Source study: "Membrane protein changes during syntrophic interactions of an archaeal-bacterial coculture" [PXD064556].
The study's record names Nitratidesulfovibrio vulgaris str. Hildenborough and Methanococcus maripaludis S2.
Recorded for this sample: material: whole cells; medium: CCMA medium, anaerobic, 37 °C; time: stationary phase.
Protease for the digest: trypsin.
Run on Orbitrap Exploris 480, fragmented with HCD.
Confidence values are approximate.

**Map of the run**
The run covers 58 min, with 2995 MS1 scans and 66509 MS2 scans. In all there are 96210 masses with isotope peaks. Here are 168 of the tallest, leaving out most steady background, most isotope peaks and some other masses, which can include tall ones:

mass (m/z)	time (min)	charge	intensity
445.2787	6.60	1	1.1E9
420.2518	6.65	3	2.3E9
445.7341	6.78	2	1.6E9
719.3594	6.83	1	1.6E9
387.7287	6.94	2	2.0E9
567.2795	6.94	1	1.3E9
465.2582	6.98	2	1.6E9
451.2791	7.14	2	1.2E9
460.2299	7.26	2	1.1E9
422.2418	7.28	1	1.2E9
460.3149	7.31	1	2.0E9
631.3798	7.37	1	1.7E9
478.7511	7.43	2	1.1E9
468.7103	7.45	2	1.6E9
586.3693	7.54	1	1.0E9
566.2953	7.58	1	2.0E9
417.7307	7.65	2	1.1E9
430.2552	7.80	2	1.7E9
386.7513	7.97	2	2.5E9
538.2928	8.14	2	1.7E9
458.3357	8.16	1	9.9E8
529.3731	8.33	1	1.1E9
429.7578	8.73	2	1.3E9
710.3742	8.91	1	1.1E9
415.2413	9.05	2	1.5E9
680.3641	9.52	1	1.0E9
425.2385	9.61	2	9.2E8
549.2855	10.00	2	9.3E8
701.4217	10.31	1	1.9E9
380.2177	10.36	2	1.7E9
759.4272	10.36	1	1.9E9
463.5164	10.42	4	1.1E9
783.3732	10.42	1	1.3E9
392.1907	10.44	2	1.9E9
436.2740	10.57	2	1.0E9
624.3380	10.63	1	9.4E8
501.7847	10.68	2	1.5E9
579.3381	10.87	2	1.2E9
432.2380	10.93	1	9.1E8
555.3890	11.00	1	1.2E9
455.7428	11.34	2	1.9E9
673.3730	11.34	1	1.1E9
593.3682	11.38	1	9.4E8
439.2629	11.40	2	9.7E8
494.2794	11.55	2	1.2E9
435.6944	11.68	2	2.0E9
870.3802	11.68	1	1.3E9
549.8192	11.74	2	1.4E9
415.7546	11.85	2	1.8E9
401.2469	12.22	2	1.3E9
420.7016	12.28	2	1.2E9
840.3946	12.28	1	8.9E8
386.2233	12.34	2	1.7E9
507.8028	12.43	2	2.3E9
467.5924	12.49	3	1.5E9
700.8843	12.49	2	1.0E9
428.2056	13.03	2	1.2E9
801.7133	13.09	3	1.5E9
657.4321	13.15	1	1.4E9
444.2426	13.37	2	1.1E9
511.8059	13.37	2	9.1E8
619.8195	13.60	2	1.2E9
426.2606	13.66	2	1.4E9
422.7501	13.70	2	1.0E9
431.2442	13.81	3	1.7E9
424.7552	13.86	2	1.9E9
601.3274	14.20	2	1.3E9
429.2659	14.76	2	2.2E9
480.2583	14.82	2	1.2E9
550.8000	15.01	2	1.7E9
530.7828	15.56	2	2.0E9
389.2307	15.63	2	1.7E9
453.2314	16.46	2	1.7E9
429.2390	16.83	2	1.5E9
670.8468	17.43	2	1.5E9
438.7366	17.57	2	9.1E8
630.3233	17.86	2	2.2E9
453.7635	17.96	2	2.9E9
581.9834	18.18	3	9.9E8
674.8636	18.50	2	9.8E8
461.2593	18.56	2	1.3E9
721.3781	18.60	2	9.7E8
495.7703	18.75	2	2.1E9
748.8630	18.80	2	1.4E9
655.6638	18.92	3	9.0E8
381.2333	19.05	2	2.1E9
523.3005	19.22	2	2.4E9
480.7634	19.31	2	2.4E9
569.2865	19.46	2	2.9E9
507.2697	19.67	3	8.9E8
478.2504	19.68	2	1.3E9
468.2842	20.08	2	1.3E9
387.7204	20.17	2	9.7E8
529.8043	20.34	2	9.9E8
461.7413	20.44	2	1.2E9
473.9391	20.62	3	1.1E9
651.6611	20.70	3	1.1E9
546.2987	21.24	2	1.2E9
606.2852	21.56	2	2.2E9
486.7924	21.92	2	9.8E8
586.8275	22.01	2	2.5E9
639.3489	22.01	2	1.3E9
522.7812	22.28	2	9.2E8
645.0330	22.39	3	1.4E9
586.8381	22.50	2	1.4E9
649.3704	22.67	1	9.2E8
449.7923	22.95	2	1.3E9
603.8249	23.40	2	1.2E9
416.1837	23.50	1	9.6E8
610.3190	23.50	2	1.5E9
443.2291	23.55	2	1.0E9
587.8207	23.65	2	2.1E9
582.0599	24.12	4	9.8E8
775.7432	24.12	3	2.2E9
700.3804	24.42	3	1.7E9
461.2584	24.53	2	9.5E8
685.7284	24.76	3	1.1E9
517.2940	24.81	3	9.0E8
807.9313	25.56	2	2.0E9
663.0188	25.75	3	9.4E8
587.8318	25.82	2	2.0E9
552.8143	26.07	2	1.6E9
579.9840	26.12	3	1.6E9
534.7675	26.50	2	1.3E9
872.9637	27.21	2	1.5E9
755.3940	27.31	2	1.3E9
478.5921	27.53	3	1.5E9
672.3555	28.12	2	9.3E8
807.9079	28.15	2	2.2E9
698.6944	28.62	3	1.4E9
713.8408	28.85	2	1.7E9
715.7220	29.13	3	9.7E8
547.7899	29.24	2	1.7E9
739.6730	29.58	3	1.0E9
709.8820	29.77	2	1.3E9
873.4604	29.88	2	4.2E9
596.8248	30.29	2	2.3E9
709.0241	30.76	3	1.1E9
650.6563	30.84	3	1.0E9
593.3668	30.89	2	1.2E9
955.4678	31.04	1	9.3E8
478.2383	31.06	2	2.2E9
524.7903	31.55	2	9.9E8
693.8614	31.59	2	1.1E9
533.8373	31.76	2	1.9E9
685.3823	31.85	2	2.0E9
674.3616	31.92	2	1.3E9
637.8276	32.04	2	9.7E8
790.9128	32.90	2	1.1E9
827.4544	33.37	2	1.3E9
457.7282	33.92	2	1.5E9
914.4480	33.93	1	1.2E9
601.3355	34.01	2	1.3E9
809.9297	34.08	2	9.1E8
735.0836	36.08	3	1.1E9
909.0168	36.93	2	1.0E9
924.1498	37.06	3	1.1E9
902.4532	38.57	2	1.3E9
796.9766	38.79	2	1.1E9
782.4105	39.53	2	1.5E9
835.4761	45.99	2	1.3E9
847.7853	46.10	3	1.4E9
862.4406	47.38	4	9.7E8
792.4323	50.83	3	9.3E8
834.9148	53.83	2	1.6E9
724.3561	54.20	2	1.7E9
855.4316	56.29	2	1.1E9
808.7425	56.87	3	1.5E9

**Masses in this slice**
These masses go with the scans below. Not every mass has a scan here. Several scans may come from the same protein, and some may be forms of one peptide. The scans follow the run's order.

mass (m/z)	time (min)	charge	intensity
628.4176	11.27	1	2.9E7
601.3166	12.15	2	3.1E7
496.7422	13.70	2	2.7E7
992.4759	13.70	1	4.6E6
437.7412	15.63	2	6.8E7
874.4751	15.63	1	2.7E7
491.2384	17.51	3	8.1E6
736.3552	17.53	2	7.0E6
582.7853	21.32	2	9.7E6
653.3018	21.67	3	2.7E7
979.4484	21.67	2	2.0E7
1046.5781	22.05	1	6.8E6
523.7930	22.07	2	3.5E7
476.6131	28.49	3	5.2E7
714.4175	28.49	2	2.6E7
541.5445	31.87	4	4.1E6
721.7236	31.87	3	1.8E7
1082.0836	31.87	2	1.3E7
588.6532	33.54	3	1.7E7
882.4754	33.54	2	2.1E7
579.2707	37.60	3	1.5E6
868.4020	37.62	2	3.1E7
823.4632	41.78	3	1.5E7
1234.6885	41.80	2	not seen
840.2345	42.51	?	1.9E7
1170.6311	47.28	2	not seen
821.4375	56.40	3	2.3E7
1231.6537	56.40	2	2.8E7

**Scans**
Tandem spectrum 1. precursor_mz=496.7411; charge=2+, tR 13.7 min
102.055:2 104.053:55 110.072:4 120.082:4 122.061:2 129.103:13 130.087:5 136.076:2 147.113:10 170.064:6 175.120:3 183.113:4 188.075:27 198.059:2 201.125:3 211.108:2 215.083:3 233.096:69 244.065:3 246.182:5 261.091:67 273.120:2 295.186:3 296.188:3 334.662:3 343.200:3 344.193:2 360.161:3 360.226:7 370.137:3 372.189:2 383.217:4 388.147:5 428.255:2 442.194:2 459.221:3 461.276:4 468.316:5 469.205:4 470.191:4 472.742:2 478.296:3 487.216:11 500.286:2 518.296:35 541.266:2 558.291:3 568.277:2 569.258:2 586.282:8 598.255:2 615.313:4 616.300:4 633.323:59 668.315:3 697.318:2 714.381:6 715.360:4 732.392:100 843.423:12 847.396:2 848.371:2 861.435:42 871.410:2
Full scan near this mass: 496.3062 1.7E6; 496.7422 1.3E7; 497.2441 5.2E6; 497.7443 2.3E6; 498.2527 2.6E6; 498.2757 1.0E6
Matches:
  MEVDGTNVK, high
Ion assignments: {"102.06": "imm. E", "104.05": "imm. M", "129.10": "y1-H2O", "130.09": "y1-NH3", "147.11": "y1", "233.10": "a2", "246.18": "y2", "261.09": "b2", "273.12": "internal-GTN", "343.20": "y3-NH3", "360.16": "b3", "360.23": "y3", "372.19": "internal-GTNV", "388.15": "internal-DGTN", "461.28": "y4", "500.29": "y5-H2O", "518.30": "y5", "615.31": "y6-H2O", "616.30": "y6-NH3", "633.32": "y6", "714.38": "y7-H2O", "715.36": "y7-NH3", "732.39": "y7", "843.42": "y8-H2O", "861.44": "y8"}

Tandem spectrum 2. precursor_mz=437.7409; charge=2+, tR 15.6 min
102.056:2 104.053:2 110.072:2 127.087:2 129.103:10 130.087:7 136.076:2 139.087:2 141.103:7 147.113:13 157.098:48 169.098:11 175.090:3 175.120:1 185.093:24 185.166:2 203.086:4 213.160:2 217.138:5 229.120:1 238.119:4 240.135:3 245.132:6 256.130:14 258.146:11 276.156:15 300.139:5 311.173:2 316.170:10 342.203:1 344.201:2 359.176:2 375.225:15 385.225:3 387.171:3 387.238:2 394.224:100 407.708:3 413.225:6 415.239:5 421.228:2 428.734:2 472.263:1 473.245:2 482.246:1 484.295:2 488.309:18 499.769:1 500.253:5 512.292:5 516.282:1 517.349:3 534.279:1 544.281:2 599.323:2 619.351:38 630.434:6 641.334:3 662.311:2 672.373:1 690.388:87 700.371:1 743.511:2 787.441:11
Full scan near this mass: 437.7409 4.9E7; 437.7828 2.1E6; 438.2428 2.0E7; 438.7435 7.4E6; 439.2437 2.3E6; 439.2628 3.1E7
Matches:
  SPAMLVEK, high
Ion assignments: {"102.06": "imm. E", "104.05": "imm. M", "129.10": "y1-H2O", "130.09": "y1-NH3", "141.10": "internal-PA-CO", "147.11": "y1", "157.10": "a2", "169.10": "internal-PA", "175.09": "internal-AM-CO", "185.09": "b2", "185.17": "internal-LV-CO", "203.09": "internal-AM", "213.16": "internal-LV", "217.14": "internal-ML-CO", "229.12": "internal-VE", "238.12": "b3-H2O", "245.13": "internal-ML", "256.13": "b3", "258.15": "y2-H2O", "276.16": "y2", "300.14": "internal-PAM", "316.17": "internal-AML", "342.20": "internal-LVE", "344.20": "internal-MLV", "359.18": "a4", "375.23": "y3", "387.17": "b4", "394.22": "y7++", "413.23": "internal-PAML", "415.24": "internal-AMLV", "428.73": "parent-H2O++", "472.26": "a5", "473.25": "internal-MLVE", "482.25": "b5-H2O", "488.31": "y4", "500.25": "b5", "512.29": "internal-PAMLV", "599.32": "b6", "619.35": "y5", "641.33": "internal-PAMLVE", "672.37": "y6-H2O", "690.39": "y6", "787.44": "y7"}

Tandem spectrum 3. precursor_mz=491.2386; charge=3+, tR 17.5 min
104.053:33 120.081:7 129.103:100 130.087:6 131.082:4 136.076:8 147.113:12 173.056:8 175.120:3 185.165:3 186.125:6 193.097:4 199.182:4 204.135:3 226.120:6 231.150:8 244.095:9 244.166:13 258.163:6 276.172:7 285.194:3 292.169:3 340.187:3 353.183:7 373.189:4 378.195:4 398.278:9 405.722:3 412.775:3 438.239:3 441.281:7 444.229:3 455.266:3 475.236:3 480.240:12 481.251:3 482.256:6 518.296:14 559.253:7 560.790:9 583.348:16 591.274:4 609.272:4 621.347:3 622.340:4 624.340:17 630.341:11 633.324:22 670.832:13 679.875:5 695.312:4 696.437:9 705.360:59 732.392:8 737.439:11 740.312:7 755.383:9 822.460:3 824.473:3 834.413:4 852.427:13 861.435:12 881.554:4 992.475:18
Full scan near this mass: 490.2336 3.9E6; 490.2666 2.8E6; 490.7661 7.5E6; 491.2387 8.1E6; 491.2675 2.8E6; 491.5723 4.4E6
Relative to scan 1, this peptide measures about 479.23 Da heavier. The peaks in common include scan 1's y1, y5, y6, y7 and y8. Shifted by that mass: scan 1's b2 to 740.31 (b6 here).
Matches:
  MGYKMEVDGTNVK, high
Ion assignments: {"104.05": "imm. M", "129.10": "y1-H2O", "130.09": "y1-NH3", "136.08": "imm. Y", "147.11": "y1", "518.30": "y5", "560.79": "y10++", "633.32": "y6", "670.83": "y12++", "732.39": "y7", "740.31": "b6", "861.44": "y8", "992.48": "y9"}
Probably mixed in: VGKLPEIPK/2 at m/z 490.81, with y2 244.17, b3 285.19, b4 398.28, y5 583.35, y6 696.44, y8 881.55

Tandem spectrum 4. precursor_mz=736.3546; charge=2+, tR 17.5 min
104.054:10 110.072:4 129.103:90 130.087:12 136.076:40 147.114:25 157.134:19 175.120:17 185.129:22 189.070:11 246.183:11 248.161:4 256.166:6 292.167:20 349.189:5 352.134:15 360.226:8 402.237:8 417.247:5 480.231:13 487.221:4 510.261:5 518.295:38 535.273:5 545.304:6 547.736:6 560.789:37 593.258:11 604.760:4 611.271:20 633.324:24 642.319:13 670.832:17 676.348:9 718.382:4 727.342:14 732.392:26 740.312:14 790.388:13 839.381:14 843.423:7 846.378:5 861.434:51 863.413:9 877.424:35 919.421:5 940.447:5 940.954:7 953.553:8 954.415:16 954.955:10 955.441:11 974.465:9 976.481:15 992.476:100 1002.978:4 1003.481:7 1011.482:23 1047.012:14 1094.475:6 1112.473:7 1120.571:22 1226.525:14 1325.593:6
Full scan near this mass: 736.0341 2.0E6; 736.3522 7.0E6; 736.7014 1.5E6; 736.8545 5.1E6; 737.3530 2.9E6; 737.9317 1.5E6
Same neutral mass as scan 3, at another charge and at about the same time. Shared peaks include scan 3's y1, y5, y6, y7, y8, y9, y10++ and y12++.
Matches:
  MGYKMEVDGTNVK, high
Ion assignments: {"104.05": "imm. M", "129.10": "y1-H2O", "130.09": "y1-NH3", "136.08": "imm. Y", "147.11": "y1", "189.07": "b2", "246.18": "y2", "292.17": "internal-YK", "349.19": "internal-GYK", "352.13": "b3", "360.23": "y3", "480.23": "b4", "518.30": "y5", "547.74": "b10-H2O++", "560.79": "y10++", "593.26": "b5-H2O", "604.76": "b11-H2O++", "611.27": "b5", "633.32": "y6", "642.32": "y11++", "670.83": "y12++", "727.34": "parent-H2O++", "732.39": "y7", "740.31": "b6", "839.38": "b7", "843.42": "y8-H2O", "861.43": "y8", "954.42": "b8", "974.47": "y9-H2O", "992.48": "y9", "1094.48": "b10-H2O", "1112.47": "b10", "1120.57": "y10", "1226.53": "b11", "1325.59": "b12"}

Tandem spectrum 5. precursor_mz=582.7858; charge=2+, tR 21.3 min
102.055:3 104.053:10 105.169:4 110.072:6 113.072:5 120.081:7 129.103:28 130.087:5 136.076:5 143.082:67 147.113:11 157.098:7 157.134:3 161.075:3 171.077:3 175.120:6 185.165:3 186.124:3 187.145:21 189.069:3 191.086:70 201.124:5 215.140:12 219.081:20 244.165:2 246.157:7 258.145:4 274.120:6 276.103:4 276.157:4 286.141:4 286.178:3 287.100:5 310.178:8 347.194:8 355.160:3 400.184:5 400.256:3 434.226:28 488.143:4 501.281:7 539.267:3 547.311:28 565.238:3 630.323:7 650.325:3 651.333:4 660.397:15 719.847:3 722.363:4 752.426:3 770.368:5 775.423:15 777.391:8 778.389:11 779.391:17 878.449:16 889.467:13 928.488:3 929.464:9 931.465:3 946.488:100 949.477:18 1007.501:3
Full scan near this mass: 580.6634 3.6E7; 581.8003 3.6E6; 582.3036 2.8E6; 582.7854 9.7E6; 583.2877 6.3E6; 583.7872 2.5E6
Matches:
  SMGNDILSAEK, high
Ion assignments: {"102.06": "imm. E", "104.05": "imm. M", "129.10": "y1-H2O", "130.09": "y1-NH3", "147.11": "y1", "161.08": "internal-MG-CO", "189.07": "internal-MG", "191.09": "a2", "201.12": "internal-LS", "219.08": "b2", "258.15": "y2-H2O", "276.10": "b3", "276.16": "y2", "287.10": "internal-GND", "347.19": "y3", "400.18": "internal-GNDI", "434.23": "y4", "488.14": "b5-NH3", "539.27": "y10++", "547.31": "y5", "660.40": "y6", "775.42": "y7", "889.47": "y8", "929.46": "y9-NH3", "946.49": "y9"}
Probably mixed in: TLATFEAASPR/2 at m/z 582.31, with y1 175.12, b2 215.14, b3 286.18, y5 501.28, y6 630.32, y7 777.39, y9 949.48

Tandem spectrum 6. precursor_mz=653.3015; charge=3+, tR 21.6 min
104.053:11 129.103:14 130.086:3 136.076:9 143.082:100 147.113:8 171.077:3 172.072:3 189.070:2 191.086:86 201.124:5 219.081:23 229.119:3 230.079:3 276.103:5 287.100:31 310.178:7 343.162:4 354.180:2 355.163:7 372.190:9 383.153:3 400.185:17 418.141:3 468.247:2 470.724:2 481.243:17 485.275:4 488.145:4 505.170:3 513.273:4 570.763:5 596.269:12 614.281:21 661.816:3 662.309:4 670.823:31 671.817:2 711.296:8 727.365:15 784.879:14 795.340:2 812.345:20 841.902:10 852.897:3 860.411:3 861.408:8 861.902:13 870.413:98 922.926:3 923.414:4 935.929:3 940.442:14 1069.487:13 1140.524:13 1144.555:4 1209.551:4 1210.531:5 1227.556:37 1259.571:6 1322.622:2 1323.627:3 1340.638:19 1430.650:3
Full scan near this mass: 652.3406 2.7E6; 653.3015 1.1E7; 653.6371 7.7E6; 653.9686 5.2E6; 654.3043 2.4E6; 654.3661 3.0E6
Compared with scan 5, this peptide measures about 793.33 Da heavier. Recurring here: that scan's b2, b3 and y1. Moved by the same mass, divided by the ion's charge: scan 5's y2 to 1069.49 (y9 here), y3 to 1140.52 (y10 here), y4 to 1227.56 (y11 here), y5 to 1340.64 (y12 here), y10++ to 935.93 (y17++ here).
Matches:
  SMGNDILSAEKTDDGNYK, high
Ion assignments: {"104.05": "imm. M", "129.10": "y1-H2O", "130.09": "y1-NH3", "136.08": "imm. Y", "147.11": "y1", "172.07": "internal-GN", "189.07": "internal-MG", "191.09": "a2", "201.12": "internal-LS", "219.08": "b2", "229.12": "internal-DI", "230.08": "internal-ND", "276.10": "b3", "287.10": "internal-GND", "310.18": "y2", "343.16": "internal-NDI", "400.19": "internal-GNDI", "418.14": "internal-MGND", "470.72": "y8++", "481.24": "y4", "488.15": "b5-NH3", "505.17": "b5", "570.76": "y10++", "596.27": "y5", "614.28": "y11++", "661.82": "y12-H2O++", "662.31": "y12-NH3++", "670.82": "y12++", "711.30": "y6", "727.37": "y13++", "784.88": "y14++", "812.35": "y7", "841.90": "y15++", "861.41": "y16-H2O++", "861.90": "y16-NH3++", "870.41": "y16++", "923.41": "y8-NH3", "935.93": "y17++", "940.44": "y8", "1069.49": "y9", "1140.52": "y10", "1209.55": "y11-H2O", "1210.53": "y11-NH3", "1227.56": "y11", "1322.62": "y12-H2O", "1323.63": "y12-H2O isotope", "1340.64": "y12"}

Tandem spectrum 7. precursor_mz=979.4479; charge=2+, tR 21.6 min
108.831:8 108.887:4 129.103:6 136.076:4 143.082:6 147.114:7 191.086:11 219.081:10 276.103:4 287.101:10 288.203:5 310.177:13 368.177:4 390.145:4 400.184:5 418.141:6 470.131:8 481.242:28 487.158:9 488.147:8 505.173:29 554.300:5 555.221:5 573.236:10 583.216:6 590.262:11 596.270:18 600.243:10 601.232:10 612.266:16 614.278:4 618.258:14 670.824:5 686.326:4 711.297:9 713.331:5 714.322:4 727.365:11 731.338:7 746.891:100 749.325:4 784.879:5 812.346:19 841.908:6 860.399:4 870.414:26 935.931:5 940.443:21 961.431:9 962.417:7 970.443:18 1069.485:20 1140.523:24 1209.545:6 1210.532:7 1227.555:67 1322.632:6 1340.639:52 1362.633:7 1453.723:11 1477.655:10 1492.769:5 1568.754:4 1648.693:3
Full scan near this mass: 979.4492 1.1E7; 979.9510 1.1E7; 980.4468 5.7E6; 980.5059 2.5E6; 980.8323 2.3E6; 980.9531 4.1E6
Same neutral mass as scan 6, at another charge and at about the same time. The peaks in common include that scan's y11++, y12, y12++, y13++, y14++, y15++, y16++ and y17++.
Matches:
  SMGNDILSAEKTDDGNYK, high
Ion assignments: {"129.10": "y1-H2O", "136.08": "imm. Y", "147.11": "y1", "191.09": "a2", "219.08": "b2", "276.10": "b3", "287.10": "internal-GND", "310.18": "y2", "390.15": "b4", "400.18": "internal-GNDI", "418.14": "internal-MGND", "481.24": "y4", "487.16": "b5-H2O", "488.15": "b5-NH3", "505.17": "b5", "590.26": "a6", "596.27": "y5", "600.24": "b6-H2O", "601.23": "b6-NH3", "614.28": "y11++", "618.26": "b6", "670.82": "y12++", "711.30": "y6", "713.33": "b7-H2O", "714.32": "b7-NH3", "727.37": "y13++", "731.34": "b7", "784.88": "y14++", "812.35": "y7", "841.91": "y15++", "870.41": "y16++", "935.93": "y17++", "940.44": "y8", "970.44": "parent-H2O++", "1069.49": "y9", "1140.52": "y10", "1209.55": "y11-H2O", "1210.53": "y11-NH3", "1227.56": "y11", "1322.63": "y12-H2O", "1340.64": "y12", "1362.63": "b13", "1453.72": "y13", "1477.66": "b14", "1568.75": "y14"}

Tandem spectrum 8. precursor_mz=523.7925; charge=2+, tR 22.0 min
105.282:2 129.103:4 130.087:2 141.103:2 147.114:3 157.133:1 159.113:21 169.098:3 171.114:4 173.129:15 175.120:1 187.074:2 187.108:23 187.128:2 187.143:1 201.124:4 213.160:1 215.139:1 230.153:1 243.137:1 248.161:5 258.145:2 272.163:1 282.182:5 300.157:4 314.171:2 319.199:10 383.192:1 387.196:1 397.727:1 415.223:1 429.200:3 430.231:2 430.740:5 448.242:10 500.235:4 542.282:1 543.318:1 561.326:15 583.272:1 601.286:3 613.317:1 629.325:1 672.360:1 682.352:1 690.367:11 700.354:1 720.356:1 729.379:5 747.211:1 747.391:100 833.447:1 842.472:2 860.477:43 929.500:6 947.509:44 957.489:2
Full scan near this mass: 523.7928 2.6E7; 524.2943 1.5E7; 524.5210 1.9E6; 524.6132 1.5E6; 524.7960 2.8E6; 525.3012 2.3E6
Matches:
  VSIGEIEATK, high
Ion assignments: {"129.10": "y1-H2O", "130.09": "y1-NH3", "147.11": "y1", "159.11": "a2", "169.10": "b2-H2O", "171.11": "internal-IG", "173.13": "internal-SI-CO", "187.11": "b2", "201.12": "internal-SI", "215.14": "internal-EI-CO", "230.15": "y2-H2O", "243.14": "internal-EI", "248.16": "y2", "258.15": "internal-SIG", "272.16": "y5-H2O++", "282.18": "b3-H2O", "300.16": "internal-IGE", "314.17": "internal-IEA", "319.20": "y3", "415.22": "internal-IEAT", "429.20": "internal-GEIE", "430.23": "y4-H2O", "430.74": "y8++", "448.24": "y4", "543.32": "y5-H2O", "561.33": "y5", "672.36": "y6-H2O", "690.37": "y6", "729.38": "y7-H2O", "747.39": "y7", "842.47": "y8-H2O", "860.48": "y8", "929.50": "y9-H2O", "947.51": "y9"}

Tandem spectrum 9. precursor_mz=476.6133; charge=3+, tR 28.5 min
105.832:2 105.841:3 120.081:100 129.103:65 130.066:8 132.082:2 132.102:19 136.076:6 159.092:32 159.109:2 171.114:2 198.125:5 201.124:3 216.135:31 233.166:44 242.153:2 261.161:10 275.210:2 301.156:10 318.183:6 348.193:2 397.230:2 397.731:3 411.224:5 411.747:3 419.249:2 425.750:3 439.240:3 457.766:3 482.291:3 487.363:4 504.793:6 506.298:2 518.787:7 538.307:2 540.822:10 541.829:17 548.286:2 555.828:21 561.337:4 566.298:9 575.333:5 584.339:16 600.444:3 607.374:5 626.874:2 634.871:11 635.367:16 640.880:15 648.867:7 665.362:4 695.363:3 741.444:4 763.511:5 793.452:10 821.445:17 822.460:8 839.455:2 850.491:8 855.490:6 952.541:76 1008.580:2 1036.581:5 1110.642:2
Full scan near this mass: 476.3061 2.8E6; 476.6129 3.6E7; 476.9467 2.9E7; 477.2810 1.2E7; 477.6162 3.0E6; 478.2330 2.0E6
Matches:
  FLSKPNARPVWL, high
Ion assignments: {"120.08": "imm. F", "132.10": "y1", "159.09": "imm. W", "198.13": "internal-SK-H2O", "201.12": "internal-LS", "216.14": "internal-SK", "233.17": "a2", "261.16": "b2", "318.18": "y2", "348.19": "b3", "439.24": "internal-PNAR", "457.77": "b8++", "506.30": "b9++", "540.82": "y9++", "555.83": "b10++", "575.33": "y10-H2O++", "584.34": "y10++", "635.37": "internal-PNARPV", "640.88": "y11++", "648.87": "b11++", "741.44": "y6", "855.49": "y7", "952.54": "y8", "1110.64": "b10"}

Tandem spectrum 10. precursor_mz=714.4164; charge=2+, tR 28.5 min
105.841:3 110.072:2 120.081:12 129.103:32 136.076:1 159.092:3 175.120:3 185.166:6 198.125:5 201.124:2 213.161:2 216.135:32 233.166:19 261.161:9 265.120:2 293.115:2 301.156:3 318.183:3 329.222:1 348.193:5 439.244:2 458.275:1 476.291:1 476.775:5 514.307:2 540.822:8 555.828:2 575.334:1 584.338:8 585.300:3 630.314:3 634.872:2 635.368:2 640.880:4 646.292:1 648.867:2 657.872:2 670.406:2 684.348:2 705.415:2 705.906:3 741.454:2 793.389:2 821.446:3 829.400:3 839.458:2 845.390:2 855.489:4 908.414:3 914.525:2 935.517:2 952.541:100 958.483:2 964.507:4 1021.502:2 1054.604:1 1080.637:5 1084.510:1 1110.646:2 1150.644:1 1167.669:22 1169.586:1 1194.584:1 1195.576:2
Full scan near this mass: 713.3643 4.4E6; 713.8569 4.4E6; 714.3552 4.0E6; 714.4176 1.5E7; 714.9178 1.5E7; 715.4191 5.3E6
The same neutral mass as scan 9, in a different charge state and at about the same time. The peaks in common include that scan's b10++, b11++, y2, y7, y8, y9++, y10++ and y11++.
Matches:
  FLSKPNARPVWL, high
Ion assignments: {"120.08": "imm. F", "159.09": "imm. W", "198.13": "internal-SK-H2O", "201.12": "internal-LS", "216.14": "internal-SK", "233.17": "a2", "261.16": "b2", "318.18": "y2", "329.22": "internal-LSK", "348.19": "b3", "439.24": "internal-PNAR", "458.28": "b4-H2O", "476.29": "b4", "476.78": "y8++", "514.31": "y4", "540.82": "y9++", "555.83": "b10++", "575.33": "y10-H2O++", "584.34": "y10++", "635.37": "internal-PNARPV", "640.88": "y11++", "648.87": "b11++", "670.41": "y5", "705.42": "parent-H2O++", "705.91": "parent-NH3++", "855.49": "y7", "914.53": "b8", "935.52": "y8-NH3", "952.54": "y8", "1080.64": "y9", "1110.65": "b10", "1150.64": "y10-NH3", "1167.67": "y10"}

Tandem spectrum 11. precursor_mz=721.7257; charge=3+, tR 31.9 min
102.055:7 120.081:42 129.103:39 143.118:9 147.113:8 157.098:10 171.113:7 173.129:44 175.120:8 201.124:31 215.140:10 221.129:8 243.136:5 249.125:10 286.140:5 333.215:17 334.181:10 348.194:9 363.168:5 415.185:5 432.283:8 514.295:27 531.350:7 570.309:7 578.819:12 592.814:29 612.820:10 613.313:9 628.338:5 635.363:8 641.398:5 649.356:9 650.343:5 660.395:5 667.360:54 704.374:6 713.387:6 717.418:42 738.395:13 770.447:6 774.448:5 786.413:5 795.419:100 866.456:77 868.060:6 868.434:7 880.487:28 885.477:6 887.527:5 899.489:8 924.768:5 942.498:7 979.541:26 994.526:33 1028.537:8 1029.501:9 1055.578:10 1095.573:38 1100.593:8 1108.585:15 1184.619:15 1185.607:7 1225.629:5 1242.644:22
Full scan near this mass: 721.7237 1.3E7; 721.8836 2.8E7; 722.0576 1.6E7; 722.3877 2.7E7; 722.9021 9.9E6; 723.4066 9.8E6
Matches:
  GVDKKLEDGIEIAGAPTFFR, high
Ion assignments: {"102.06": "imm. E", "120.08": "imm. F", "129.10": "a2", "143.12": "internal-GI-CO", "157.10": "b2", "171.11": "internal-GI", "175.12": "y1", "215.14": "internal-LE-CO", "221.13": "internal-TF-CO", "243.14": "internal-LE", "249.13": "internal-TF", "286.14": "internal-DGI", "334.18": "y5++", "415.19": "internal-LEDG", "570.31": "y4", "592.81": "b11++", "641.40": "b6", "649.36": "b12++", "667.36": "y5", "713.39": "b14++", "738.40": "y6", "770.45": "b7", "795.42": "y7", "866.46": "y8", "885.48": "b8", "942.50": "b9", "979.54": "y9", "1055.58": "b10", "1108.59": "y10", "1184.62": "b11"}
Probably mixed in: SLFTNYGEVVSVK/2 at m/z 721.88, with y1 147.11, b2 201.12, y3 333.22, b3 348.19, y4 432.28, y5 531.35, y6 660.40, y7 717.42, y8 880.49, y9 994.53, y10 1095.57, y11 1242.64

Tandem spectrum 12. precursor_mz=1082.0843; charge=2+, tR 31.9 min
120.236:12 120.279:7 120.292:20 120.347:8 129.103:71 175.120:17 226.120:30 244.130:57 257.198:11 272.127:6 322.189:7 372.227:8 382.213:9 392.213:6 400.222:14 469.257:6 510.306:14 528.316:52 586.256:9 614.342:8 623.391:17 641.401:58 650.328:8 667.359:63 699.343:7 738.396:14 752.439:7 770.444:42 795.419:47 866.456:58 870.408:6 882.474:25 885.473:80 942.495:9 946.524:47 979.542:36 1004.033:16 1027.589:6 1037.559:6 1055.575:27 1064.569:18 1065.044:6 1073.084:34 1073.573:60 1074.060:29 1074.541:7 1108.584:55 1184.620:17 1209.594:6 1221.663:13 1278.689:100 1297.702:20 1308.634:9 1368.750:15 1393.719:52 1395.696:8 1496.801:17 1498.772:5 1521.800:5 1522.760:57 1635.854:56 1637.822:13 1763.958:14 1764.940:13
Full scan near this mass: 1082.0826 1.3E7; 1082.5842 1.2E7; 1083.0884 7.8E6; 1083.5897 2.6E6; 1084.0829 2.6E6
Same neutral mass as scan 11, in a different charge state and at about the same time. Recurring here: scan 11's b11, y1, y5, y6, y7, y8, y9 and y10.
Matches:
  GVDKKLEDGIEIAGAPTFFR, high
Ion assignments: {"129.10": "a2", "175.12": "y1", "226.12": "internal-GAP", "244.13": "a3", "257.20": "internal-KK", "272.13": "b3", "322.19": "y2", "372.23": "a4", "382.21": "b4-H2O", "400.22": "b4", "469.26": "y3", "510.31": "b5-H2O", "528.32": "b5", "623.39": "b6-H2O", "641.40": "b6", "650.33": "y5-NH3", "667.36": "y5", "738.40": "y6", "752.44": "b7-H2O", "770.44": "b7", "795.42": "y7", "866.46": "y8", "882.47": "y16++", "885.47": "b8", "942.50": "b9", "946.52": "y17++", "979.54": "y9", "1004.03": "y18++", "1027.59": "a10", "1037.56": "b10-H2O", "1055.58": "b10", "1073.08": "parent-H2O++", "1073.57": "parent-NH3++", "1108.58": "y10", "1184.62": "b11", "1221.66": "y11", "1278.69": "y12", "1297.70": "b12", "1368.75": "b13", "1393.72": "y13", "1496.80": "b15", "1522.76": "y14", "1635.85": "y15"}

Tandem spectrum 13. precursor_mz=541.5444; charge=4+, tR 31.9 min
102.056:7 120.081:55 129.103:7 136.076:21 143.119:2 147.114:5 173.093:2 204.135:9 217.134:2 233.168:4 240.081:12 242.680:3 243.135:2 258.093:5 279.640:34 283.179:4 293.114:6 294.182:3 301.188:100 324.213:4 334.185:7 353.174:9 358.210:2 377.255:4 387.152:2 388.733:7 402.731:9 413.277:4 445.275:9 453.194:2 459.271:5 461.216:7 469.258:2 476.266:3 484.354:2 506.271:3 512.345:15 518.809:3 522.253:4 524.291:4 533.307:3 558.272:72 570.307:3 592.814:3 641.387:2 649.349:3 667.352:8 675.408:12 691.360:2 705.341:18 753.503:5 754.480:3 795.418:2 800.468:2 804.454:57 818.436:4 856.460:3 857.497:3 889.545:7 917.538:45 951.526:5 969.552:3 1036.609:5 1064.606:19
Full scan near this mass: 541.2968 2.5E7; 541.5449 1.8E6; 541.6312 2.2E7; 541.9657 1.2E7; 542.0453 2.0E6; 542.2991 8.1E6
Same neutral mass as scan 12, in a different charge state and at about the same time. The peaks in common include scan 12's b6, y3, y5 and y7.
Matches:
  GVDKKLEDGIEIAGAPTFFR, fairly high
Ion assignments: {"102.06": "imm. E", "120.08": "imm. F", "129.10": "a2", "334.19": "y5++", "469.26": "y3", "570.31": "y4", "592.81": "b11++", "641.39": "b6", "649.35": "b12++", "667.35": "y5", "795.42": "y7", "818.44": "y15++"}

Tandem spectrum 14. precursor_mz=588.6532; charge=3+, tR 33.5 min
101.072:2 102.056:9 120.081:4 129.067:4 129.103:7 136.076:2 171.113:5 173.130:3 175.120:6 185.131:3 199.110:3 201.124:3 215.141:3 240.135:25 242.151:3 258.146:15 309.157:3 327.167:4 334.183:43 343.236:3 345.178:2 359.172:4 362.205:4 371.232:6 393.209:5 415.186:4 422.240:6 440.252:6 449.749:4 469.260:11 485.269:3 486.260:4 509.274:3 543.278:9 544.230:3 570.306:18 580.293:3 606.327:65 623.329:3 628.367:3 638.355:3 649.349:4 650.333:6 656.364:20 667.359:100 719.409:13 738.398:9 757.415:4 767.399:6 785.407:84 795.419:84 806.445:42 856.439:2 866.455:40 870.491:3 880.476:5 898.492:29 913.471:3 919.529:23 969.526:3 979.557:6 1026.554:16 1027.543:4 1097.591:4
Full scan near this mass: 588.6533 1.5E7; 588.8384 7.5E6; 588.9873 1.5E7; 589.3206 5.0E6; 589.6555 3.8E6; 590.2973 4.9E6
Against scan 13, this peptide measures about 399.21 Da lighter. The peaks in common include that scan's y3, y4, y5, y5++ and y7. Moved by the same mass, divided by the ion's charge: that scan's b11++ to 393.21 (b7++ here), b12++ to 449.75 (b8++ here).
Matches:
  KLEDGIEIAGAPTFFR, high
Ion assignments: {"101.07": "internal-AG-CO", "102.06": "imm. E", "120.08": "imm. F", "129.07": "internal-AG", "171.11": "internal-GI", "175.12": "y1", "185.13": "internal-IA", "199.11": "internal-PT", "242.15": "internal-IAG", "327.17": "internal-GAPT", "334.18": "y5++", "343.24": "a3", "371.23": "b3", "393.21": "b7++", "415.19": "internal-LEDG", "449.75": "b8++", "469.26": "y3", "485.27": "b9++", "486.26": "b4", "543.28": "b5", "570.31": "y4", "628.37": "a6", "638.36": "b6-H2O", "649.35": "y5-H2O", "650.33": "y5-NH3", "656.36": "b6", "667.36": "y5", "738.40": "y6", "757.42": "a7", "767.40": "b7-H2O", "785.41": "b7", "795.42": "y7", "866.46": "y8", "880.48": "b8-H2O", "898.49": "b8", "969.53": "b9", "1026.55": "b10", "1097.59": "b11"}
Probably mixed in: GSILSIPFNTK/2 at m/z 588.84, with b3 258.15, y3 362.21, y4 509.27, y5 606.33, y6 719.41, y7 806.45, y8 919.53

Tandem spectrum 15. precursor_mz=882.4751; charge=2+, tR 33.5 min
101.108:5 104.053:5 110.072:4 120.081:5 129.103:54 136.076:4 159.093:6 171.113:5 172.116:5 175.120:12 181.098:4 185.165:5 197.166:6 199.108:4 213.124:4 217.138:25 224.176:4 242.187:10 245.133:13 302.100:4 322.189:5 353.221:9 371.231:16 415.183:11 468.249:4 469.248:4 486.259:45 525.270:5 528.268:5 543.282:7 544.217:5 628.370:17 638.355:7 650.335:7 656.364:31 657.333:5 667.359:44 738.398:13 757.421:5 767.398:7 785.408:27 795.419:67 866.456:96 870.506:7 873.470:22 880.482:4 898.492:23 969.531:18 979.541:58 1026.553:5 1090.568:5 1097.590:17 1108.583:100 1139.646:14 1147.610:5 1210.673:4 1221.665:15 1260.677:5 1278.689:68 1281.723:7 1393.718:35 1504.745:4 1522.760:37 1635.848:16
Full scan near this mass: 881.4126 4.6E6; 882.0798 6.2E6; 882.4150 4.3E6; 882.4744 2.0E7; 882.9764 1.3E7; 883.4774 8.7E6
Same neutral mass as scan 14, at another charge and at about the same time. Recurring here: that scan's b9, b10, b11, y1, y5, y6, y7 and y8.
Matches:
  KLEDGIEIAGAPTFFR, high
Ion assignments: {"101.11": "a1", "120.08": "imm. F", "171.11": "internal-GI", "175.12": "y1", "181.10": "internal-PT-H2O", "199.11": "internal-PT", "224.18": "b2-H2O", "242.19": "b2", "302.10": "internal-EDG", "322.19": "y2", "353.22": "b3-H2O", "371.23": "b3", "415.18": "internal-LEDG", "468.25": "b4-H2O", "486.26": "b4", "525.27": "b5-H2O", "543.28": "b5", "628.37": "a6", "638.36": "b6-H2O", "650.34": "y5-NH3", "656.36": "b6", "667.36": "y5", "738.40": "y6", "767.40": "b7-H2O", "785.41": "b7", "795.42": "y7", "866.46": "y8", "873.47": "parent-H2O++", "880.48": "b8-H2O", "898.49": "b8", "969.53": "b9", "979.54": "y9", "1026.55": "b10", "1090.57": "y10-H2O", "1097.59": "b11", "1108.58": "y10", "1221.67": "y11", "1260.68": "y12-H2O", "1278.69": "y12", "1393.72": "y13", "1504.75": "y14-H2O", "1522.76": "y14", "1635.85": "y15"}

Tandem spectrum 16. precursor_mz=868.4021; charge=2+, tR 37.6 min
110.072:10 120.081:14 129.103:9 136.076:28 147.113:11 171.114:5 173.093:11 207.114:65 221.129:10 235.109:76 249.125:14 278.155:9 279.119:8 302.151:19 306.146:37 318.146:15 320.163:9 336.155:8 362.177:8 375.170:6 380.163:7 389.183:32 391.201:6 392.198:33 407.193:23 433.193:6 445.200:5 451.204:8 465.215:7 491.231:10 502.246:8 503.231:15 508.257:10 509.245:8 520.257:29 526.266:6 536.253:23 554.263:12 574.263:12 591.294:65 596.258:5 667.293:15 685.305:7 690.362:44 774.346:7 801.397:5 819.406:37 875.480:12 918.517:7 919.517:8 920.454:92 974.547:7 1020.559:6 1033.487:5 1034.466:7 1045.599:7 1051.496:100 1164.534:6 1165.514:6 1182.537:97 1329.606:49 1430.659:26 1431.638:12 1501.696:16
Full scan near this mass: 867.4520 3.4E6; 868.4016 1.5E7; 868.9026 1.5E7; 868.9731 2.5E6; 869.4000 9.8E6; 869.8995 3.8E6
Matches:
  AYATFMMTEVAQNMK, high
Ion assignments: {"120.08": "imm. F", "129.10": "y1-H2O", "136.08": "imm. Y", "147.11": "y1", "171.11": "internal-VA", "173.09": "internal-AT", "207.11": "a2", "221.13": "internal-TF-CO", "235.11": "b2", "249.13": "internal-TF", "278.16": "y2", "279.12": "internal-FM", "302.15": "internal-ATF-H2O", "306.15": "b3", "318.15": "internal-YAT-H2O", "320.16": "internal-ATF", "336.16": "internal-YAT", "375.17": "y3-NH3", "380.16": "internal-TFM", "389.18": "b4-H2O", "392.20": "y3", "407.19": "b4", "451.20": "internal-ATFM", "502.25": "y4-H2O", "503.23": "y4-NH3", "520.26": "y4", "526.27": "a5", "536.25": "b5-H2O", "554.26": "b5", "574.26": "y5-NH3", "591.29": "y5", "667.29": "b6-H2O", "685.31": "b6", "690.36": "y6", "801.40": "y7-H2O", "819.41": "y7", "920.45": "y8", "1033.49": "y9-H2O", "1034.47": "y9-NH3", "1051.50": "y9", "1164.53": "y10-H2O", "1165.51": "y10-NH3", "1182.54": "y10", "1329.61": "y11", "1430.66": "y12", "1501.70": "y13"}

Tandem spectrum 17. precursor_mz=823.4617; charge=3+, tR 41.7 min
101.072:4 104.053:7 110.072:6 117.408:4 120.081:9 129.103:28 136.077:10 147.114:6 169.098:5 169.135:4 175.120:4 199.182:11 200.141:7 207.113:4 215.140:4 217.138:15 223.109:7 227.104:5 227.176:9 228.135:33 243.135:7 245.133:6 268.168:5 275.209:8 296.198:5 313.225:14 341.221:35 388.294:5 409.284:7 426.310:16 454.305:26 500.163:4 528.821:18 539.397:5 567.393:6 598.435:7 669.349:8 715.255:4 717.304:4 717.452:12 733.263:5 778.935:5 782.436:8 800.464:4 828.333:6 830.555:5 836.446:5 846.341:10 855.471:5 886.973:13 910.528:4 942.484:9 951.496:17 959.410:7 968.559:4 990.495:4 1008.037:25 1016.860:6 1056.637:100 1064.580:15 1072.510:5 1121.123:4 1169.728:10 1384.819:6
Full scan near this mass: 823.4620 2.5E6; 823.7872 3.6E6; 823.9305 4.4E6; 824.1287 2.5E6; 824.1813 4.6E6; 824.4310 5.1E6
Matches:
  GGILLIETDGDSQIPEISELIKK, high
Ion assignments: {"101.07": "imm. Q", "129.10": "y1-H2O", "147.11": "y1", "199.18": "internal-IL-CO", "200.14": "a3", "215.14": "internal-IE-CO", "227.10": "internal-PE", "227.18": "internal-IL", "228.14": "b3", "243.14": "internal-IE", "275.21": "y2", "313.23": "a4", "341.22": "b4", "388.29": "y3", "426.31": "a5", "454.31": "b5", "528.82": "y9++", "539.40": "a6", "567.39": "b6", "669.35": "internal-PEISEL", "717.45": "y6", "778.94": "y14++", "836.45": "y15++", "886.97": "y16++", "942.48": "y17-H2O++", "951.50": "y17++", "1008.04": "y18++", "1056.64": "y9", "1064.58": "y19++", "1121.12": "y20++", "1169.73": "y10", "1384.82": "y12"}

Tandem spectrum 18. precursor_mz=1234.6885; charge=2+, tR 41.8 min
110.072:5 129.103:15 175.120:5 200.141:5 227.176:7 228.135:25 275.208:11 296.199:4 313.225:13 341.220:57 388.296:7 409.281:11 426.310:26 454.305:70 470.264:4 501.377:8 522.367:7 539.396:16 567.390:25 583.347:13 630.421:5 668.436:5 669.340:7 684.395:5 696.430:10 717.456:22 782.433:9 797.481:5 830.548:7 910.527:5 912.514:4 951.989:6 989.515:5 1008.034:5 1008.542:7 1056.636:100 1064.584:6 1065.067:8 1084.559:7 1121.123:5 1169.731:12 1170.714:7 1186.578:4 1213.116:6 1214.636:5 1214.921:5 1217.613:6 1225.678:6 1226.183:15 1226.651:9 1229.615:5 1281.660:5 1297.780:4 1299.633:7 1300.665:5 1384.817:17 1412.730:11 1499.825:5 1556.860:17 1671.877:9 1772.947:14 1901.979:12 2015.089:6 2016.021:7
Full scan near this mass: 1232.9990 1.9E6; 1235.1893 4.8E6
Same neutral mass as scan 17, in a different charge state and at about the same time. The peaks in common include that scan's y3, y6, y9, y10, y12, y18++, y19++ and y20++.
Matches:
  GGILLIETDGDSQIPEISELIKK, high
Ion assignments: {"129.10": "y1-H2O", "200.14": "a3", "227.18": "internal-IL", "228.14": "b3", "275.21": "y2", "313.23": "a4", "341.22": "b4", "388.30": "y3", "426.31": "a5", "454.31": "b5", "501.38": "y4", "539.40": "a6", "567.39": "b6", "630.42": "y5", "668.44": "a7", "684.40": "y12-NH3++", "696.43": "b7", "717.46": "y6", "797.48": "b8", "830.55": "y7", "912.51": "b9", "1008.03": "y18++", "1008.54": "y18++ isotope", "1056.64": "y9", "1064.58": "y19++", "1084.56": "b11", "1121.12": "y20++", "1169.73": "y10", "1225.68": "parent-H2O++", "1226.18": "parent-NH3++", "1281.66": "b13-H2O", "1297.78": "y11", "1299.63": "b13", "1384.82": "y12", "1412.73": "b14", "1499.83": "y13", "1556.86": "y14", "1671.88": "y15", "1772.95": "y16", "1901.98": "y17", "2015.09": "y18"}

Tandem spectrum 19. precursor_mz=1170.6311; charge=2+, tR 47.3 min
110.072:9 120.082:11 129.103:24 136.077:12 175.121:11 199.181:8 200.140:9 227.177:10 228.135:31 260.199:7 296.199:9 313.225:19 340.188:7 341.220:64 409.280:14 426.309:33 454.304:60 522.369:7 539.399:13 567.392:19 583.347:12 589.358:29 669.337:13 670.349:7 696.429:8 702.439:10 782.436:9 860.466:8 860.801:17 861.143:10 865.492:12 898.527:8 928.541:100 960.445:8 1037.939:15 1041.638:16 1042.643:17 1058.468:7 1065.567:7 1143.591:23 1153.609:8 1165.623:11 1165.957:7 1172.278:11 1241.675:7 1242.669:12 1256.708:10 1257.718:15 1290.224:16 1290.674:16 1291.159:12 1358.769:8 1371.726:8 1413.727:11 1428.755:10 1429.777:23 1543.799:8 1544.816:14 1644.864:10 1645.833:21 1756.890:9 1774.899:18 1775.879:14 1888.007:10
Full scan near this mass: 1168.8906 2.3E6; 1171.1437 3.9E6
Compared with scan 18, the neutral mass is about 128.11 Da lighter. Recurring here: scan 18's b3, b4, b5, b6 and b7. Moved by the same mass: scan 18's y7 to 702.44 (y6 here), y9 to 928.54 (y8 here), y10 to 1041.64 (y9 here), y12 to 1256.71 (y11 here), y13 to 1371.73 (y12 here).
Matches:
  GGILLIETDGDSQIPEISELIK, fairly high
Ion assignments: {"129.10": "y1-H2O", "200.14": "a3", "228.14": "b3", "260.20": "y2", "313.23": "a4", "340.19": "internal-IPE", "341.22": "b4", "426.31": "a5", "454.30": "b5", "567.39": "b6", "589.36": "y5", "696.43": "b7", "702.44": "y6", "928.54": "y8", "1041.64": "y9", "1042.64": "y9 isotope", "1256.71": "y11", "1257.72": "y11 isotope", "1371.73": "y12", "1428.76": "y13", "1543.80": "y14", "1544.82": "y14 isotope", "1644.86": "y15"}

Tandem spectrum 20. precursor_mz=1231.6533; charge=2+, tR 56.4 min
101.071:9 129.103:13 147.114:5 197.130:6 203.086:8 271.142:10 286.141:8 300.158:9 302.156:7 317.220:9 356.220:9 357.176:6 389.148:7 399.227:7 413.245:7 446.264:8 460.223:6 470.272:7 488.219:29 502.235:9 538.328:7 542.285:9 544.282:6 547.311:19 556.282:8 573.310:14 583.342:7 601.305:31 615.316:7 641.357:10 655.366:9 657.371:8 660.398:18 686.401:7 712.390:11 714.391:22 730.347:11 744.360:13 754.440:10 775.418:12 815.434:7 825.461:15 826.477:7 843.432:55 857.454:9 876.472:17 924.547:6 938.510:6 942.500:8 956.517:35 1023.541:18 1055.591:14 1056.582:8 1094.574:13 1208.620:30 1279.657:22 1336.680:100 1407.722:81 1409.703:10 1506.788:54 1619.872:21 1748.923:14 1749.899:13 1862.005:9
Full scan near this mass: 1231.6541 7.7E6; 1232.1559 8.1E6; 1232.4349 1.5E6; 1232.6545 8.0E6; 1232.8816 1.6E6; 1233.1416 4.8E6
Matches:
  MAVGEILEIVAGANAFTDLTEGLK, high
Ion assignments: {"129.10": "y1-H2O", "147.11": "y1", "203.09": "b2", "286.14": "internal-VGE", "300.16": "internal-GEI", "302.16": "b3", "317.22": "y3", "356.22": "internal-EIL", "357.18": "internal-AVGE", "399.23": "internal-VGEI", "413.25": "internal-GEIL", "446.26": "y4", "460.22": "a5", "488.22": "b5", "547.31": "y5", "573.31": "a6", "601.31": "b6", "660.40": "y6", "714.39": "b7", "775.42": "y7", "815.43": "a8", "843.43": "b8", "876.47": "y8", "938.51": "b9-H2O", "956.52": "b9", "1023.54": "y9", "1055.59": "b10", "1094.57": "y10", "1208.62": "y11", "1279.66": "y12", "1336.68": "y13", "1407.72": "y14", "1506.79": "y15", "1619.87": "y16", "1748.92": "y17", "1862.01": "y18"}

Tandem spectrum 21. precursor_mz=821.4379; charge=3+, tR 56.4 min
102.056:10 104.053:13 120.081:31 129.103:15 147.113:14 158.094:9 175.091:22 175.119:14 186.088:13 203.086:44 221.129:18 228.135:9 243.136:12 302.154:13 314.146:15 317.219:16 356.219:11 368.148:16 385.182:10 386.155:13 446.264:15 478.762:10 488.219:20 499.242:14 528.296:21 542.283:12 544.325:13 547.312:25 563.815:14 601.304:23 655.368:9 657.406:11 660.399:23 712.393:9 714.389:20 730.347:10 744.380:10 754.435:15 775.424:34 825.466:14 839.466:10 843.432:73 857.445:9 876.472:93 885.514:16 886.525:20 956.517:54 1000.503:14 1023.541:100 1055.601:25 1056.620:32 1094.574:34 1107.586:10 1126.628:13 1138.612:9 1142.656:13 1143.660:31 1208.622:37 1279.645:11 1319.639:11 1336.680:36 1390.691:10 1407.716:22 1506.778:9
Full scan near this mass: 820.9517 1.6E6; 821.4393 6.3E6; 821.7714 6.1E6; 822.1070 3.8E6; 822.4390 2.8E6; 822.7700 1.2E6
The same neutral mass as scan 20, in a different charge state and at about the same time. Shared peaks include that scan's y7, y8, y9, y10, y11, y13, y14 and y15.
Matches:
  MAVGEILEIVAGANAFTDLTEGLK, high
Ion assignments: {"102.06": "imm. E", "104.05": "imm. M", "120.08": "imm. F", "129.10": "y1-H2O", "147.11": "y1", "158.09": "internal-AN-CO", "175.09": "a2", "186.09": "internal-AN", "203.09": "b2", "228.14": "internal-AVG", "243.14": "internal-EI", "302.15": "b3", "314.15": "internal-AGAN", "317.22": "y3", "356.22": "internal-EIL", "446.26": "y4", "488.22": "b5", "547.31": "y5", "601.30": "b6", "660.40": "y6", "714.39": "b7", "775.42": "y7", "843.43": "b8", "876.47": "y8", "956.52": "b9", "1023.54": "y9", "1094.57": "y10", "1126.63": "b11", "1208.62": "y11", "1336.68": "y13", "1390.69": "y14-NH3", "1407.72": "y14", "1506.78": "y15"}

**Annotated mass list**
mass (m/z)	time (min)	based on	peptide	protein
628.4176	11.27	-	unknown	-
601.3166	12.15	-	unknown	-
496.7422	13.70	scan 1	MEVDGTNVK	UPF0033 domain-containing protein (Q6LWS2)
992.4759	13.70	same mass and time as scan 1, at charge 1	MEVDGTNVK	UPF0033 domain-containing protein (Q6LWS2)
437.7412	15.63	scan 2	SPAMLVEK	UPF0033 domain-containing protein (Q6LWS2)
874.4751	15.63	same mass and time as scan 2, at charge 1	SPAMLVEK	UPF0033 domain-containing protein (Q6LWS2)
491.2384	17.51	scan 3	MGYKMEVDGTNVK	UPF0033 domain-containing protein (Q6LWS2)
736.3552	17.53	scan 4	MGYKMEVDGTNVK	UPF0033 domain-containing protein (Q6LWS2)
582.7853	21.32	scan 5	SMGNDILSAEK	UPF0033 domain-containing protein (Q6LWS2)
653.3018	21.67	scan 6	SMGNDILSAEKTDDGNYK	UPF0033 domain-containing protein (Q6LWS2)
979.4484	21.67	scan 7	SMGNDILSAEKTDDGNYK	UPF0033 domain-containing protein (Q6LWS2)
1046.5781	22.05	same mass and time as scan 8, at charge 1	VSIGEIEATK	UPF0033 domain-containing protein (Q6LWS2)
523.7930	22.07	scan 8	VSIGEIEATK	UPF0033 domain-containing protein (Q6LWS2)
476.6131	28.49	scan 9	FLSKPNARPVWL	UPF0033 domain-containing protein (Q6LWS2)
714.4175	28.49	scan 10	FLSKPNARPVWL	UPF0033 domain-containing protein (Q6LWS2)
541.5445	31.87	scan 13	GVDKKLEDGIEIAGAPTFFR	UPF0033 domain-containing protein (Q6LWS2)
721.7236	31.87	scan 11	GVDKKLEDGIEIAGAPTFFR	UPF0033 domain-containing protein (Q6LWS2)
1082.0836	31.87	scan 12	GVDKKLEDGIEIAGAPTFFR	UPF0033 domain-containing protein (Q6LWS2)
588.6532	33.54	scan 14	KLEDGIEIAGAPTFFR	UPF0033 domain-containing protein (Q6LWS2)
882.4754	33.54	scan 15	KLEDGIEIAGAPTFFR	UPF0033 domain-containing protein (Q6LWS2)
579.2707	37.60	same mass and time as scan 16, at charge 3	AYATFMMTEVAQNMK	UPF0033 domain-containing protein (Q6LWS2)
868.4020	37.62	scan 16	AYATFMMTEVAQNMK	UPF0033 domain-containing protein (Q6LWS2)
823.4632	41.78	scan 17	GGILLIETDGDSQIPEISELIKK	UPF0033 domain-containing protein (Q6LWS2)
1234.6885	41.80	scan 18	GGILLIETDGDSQIPEISELIKK	UPF0033 domain-containing protein (Q6LWS2)
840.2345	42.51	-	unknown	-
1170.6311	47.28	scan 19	GGILLIETDGDSQIPEISELIK	UPF0033 domain-containing protein (Q6LWS2)
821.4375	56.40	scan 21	MAVGEILEIVAGANAFTDLTEGLK	UPF0033 domain-containing protein (Q6LWS2)
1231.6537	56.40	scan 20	MAVGEILEIVAGANAFTDLTEGLK	UPF0033 domain-containing protein (Q6LWS2)

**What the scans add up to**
- Scans 1, 2, 3, 4, 5, 6, 7, 8, 9, 10, 11, 12, 13, 14, 15, 16, 17, 18, 19, 20 and 21: 13 peptides of UPF0033 domain-containing protein (MMP1634, Q6LWS2, Methanococcus maripaludis). These scans cover residues 27-34, 41-86, 109-150, 185-199 and 255-286 of its 286 residues.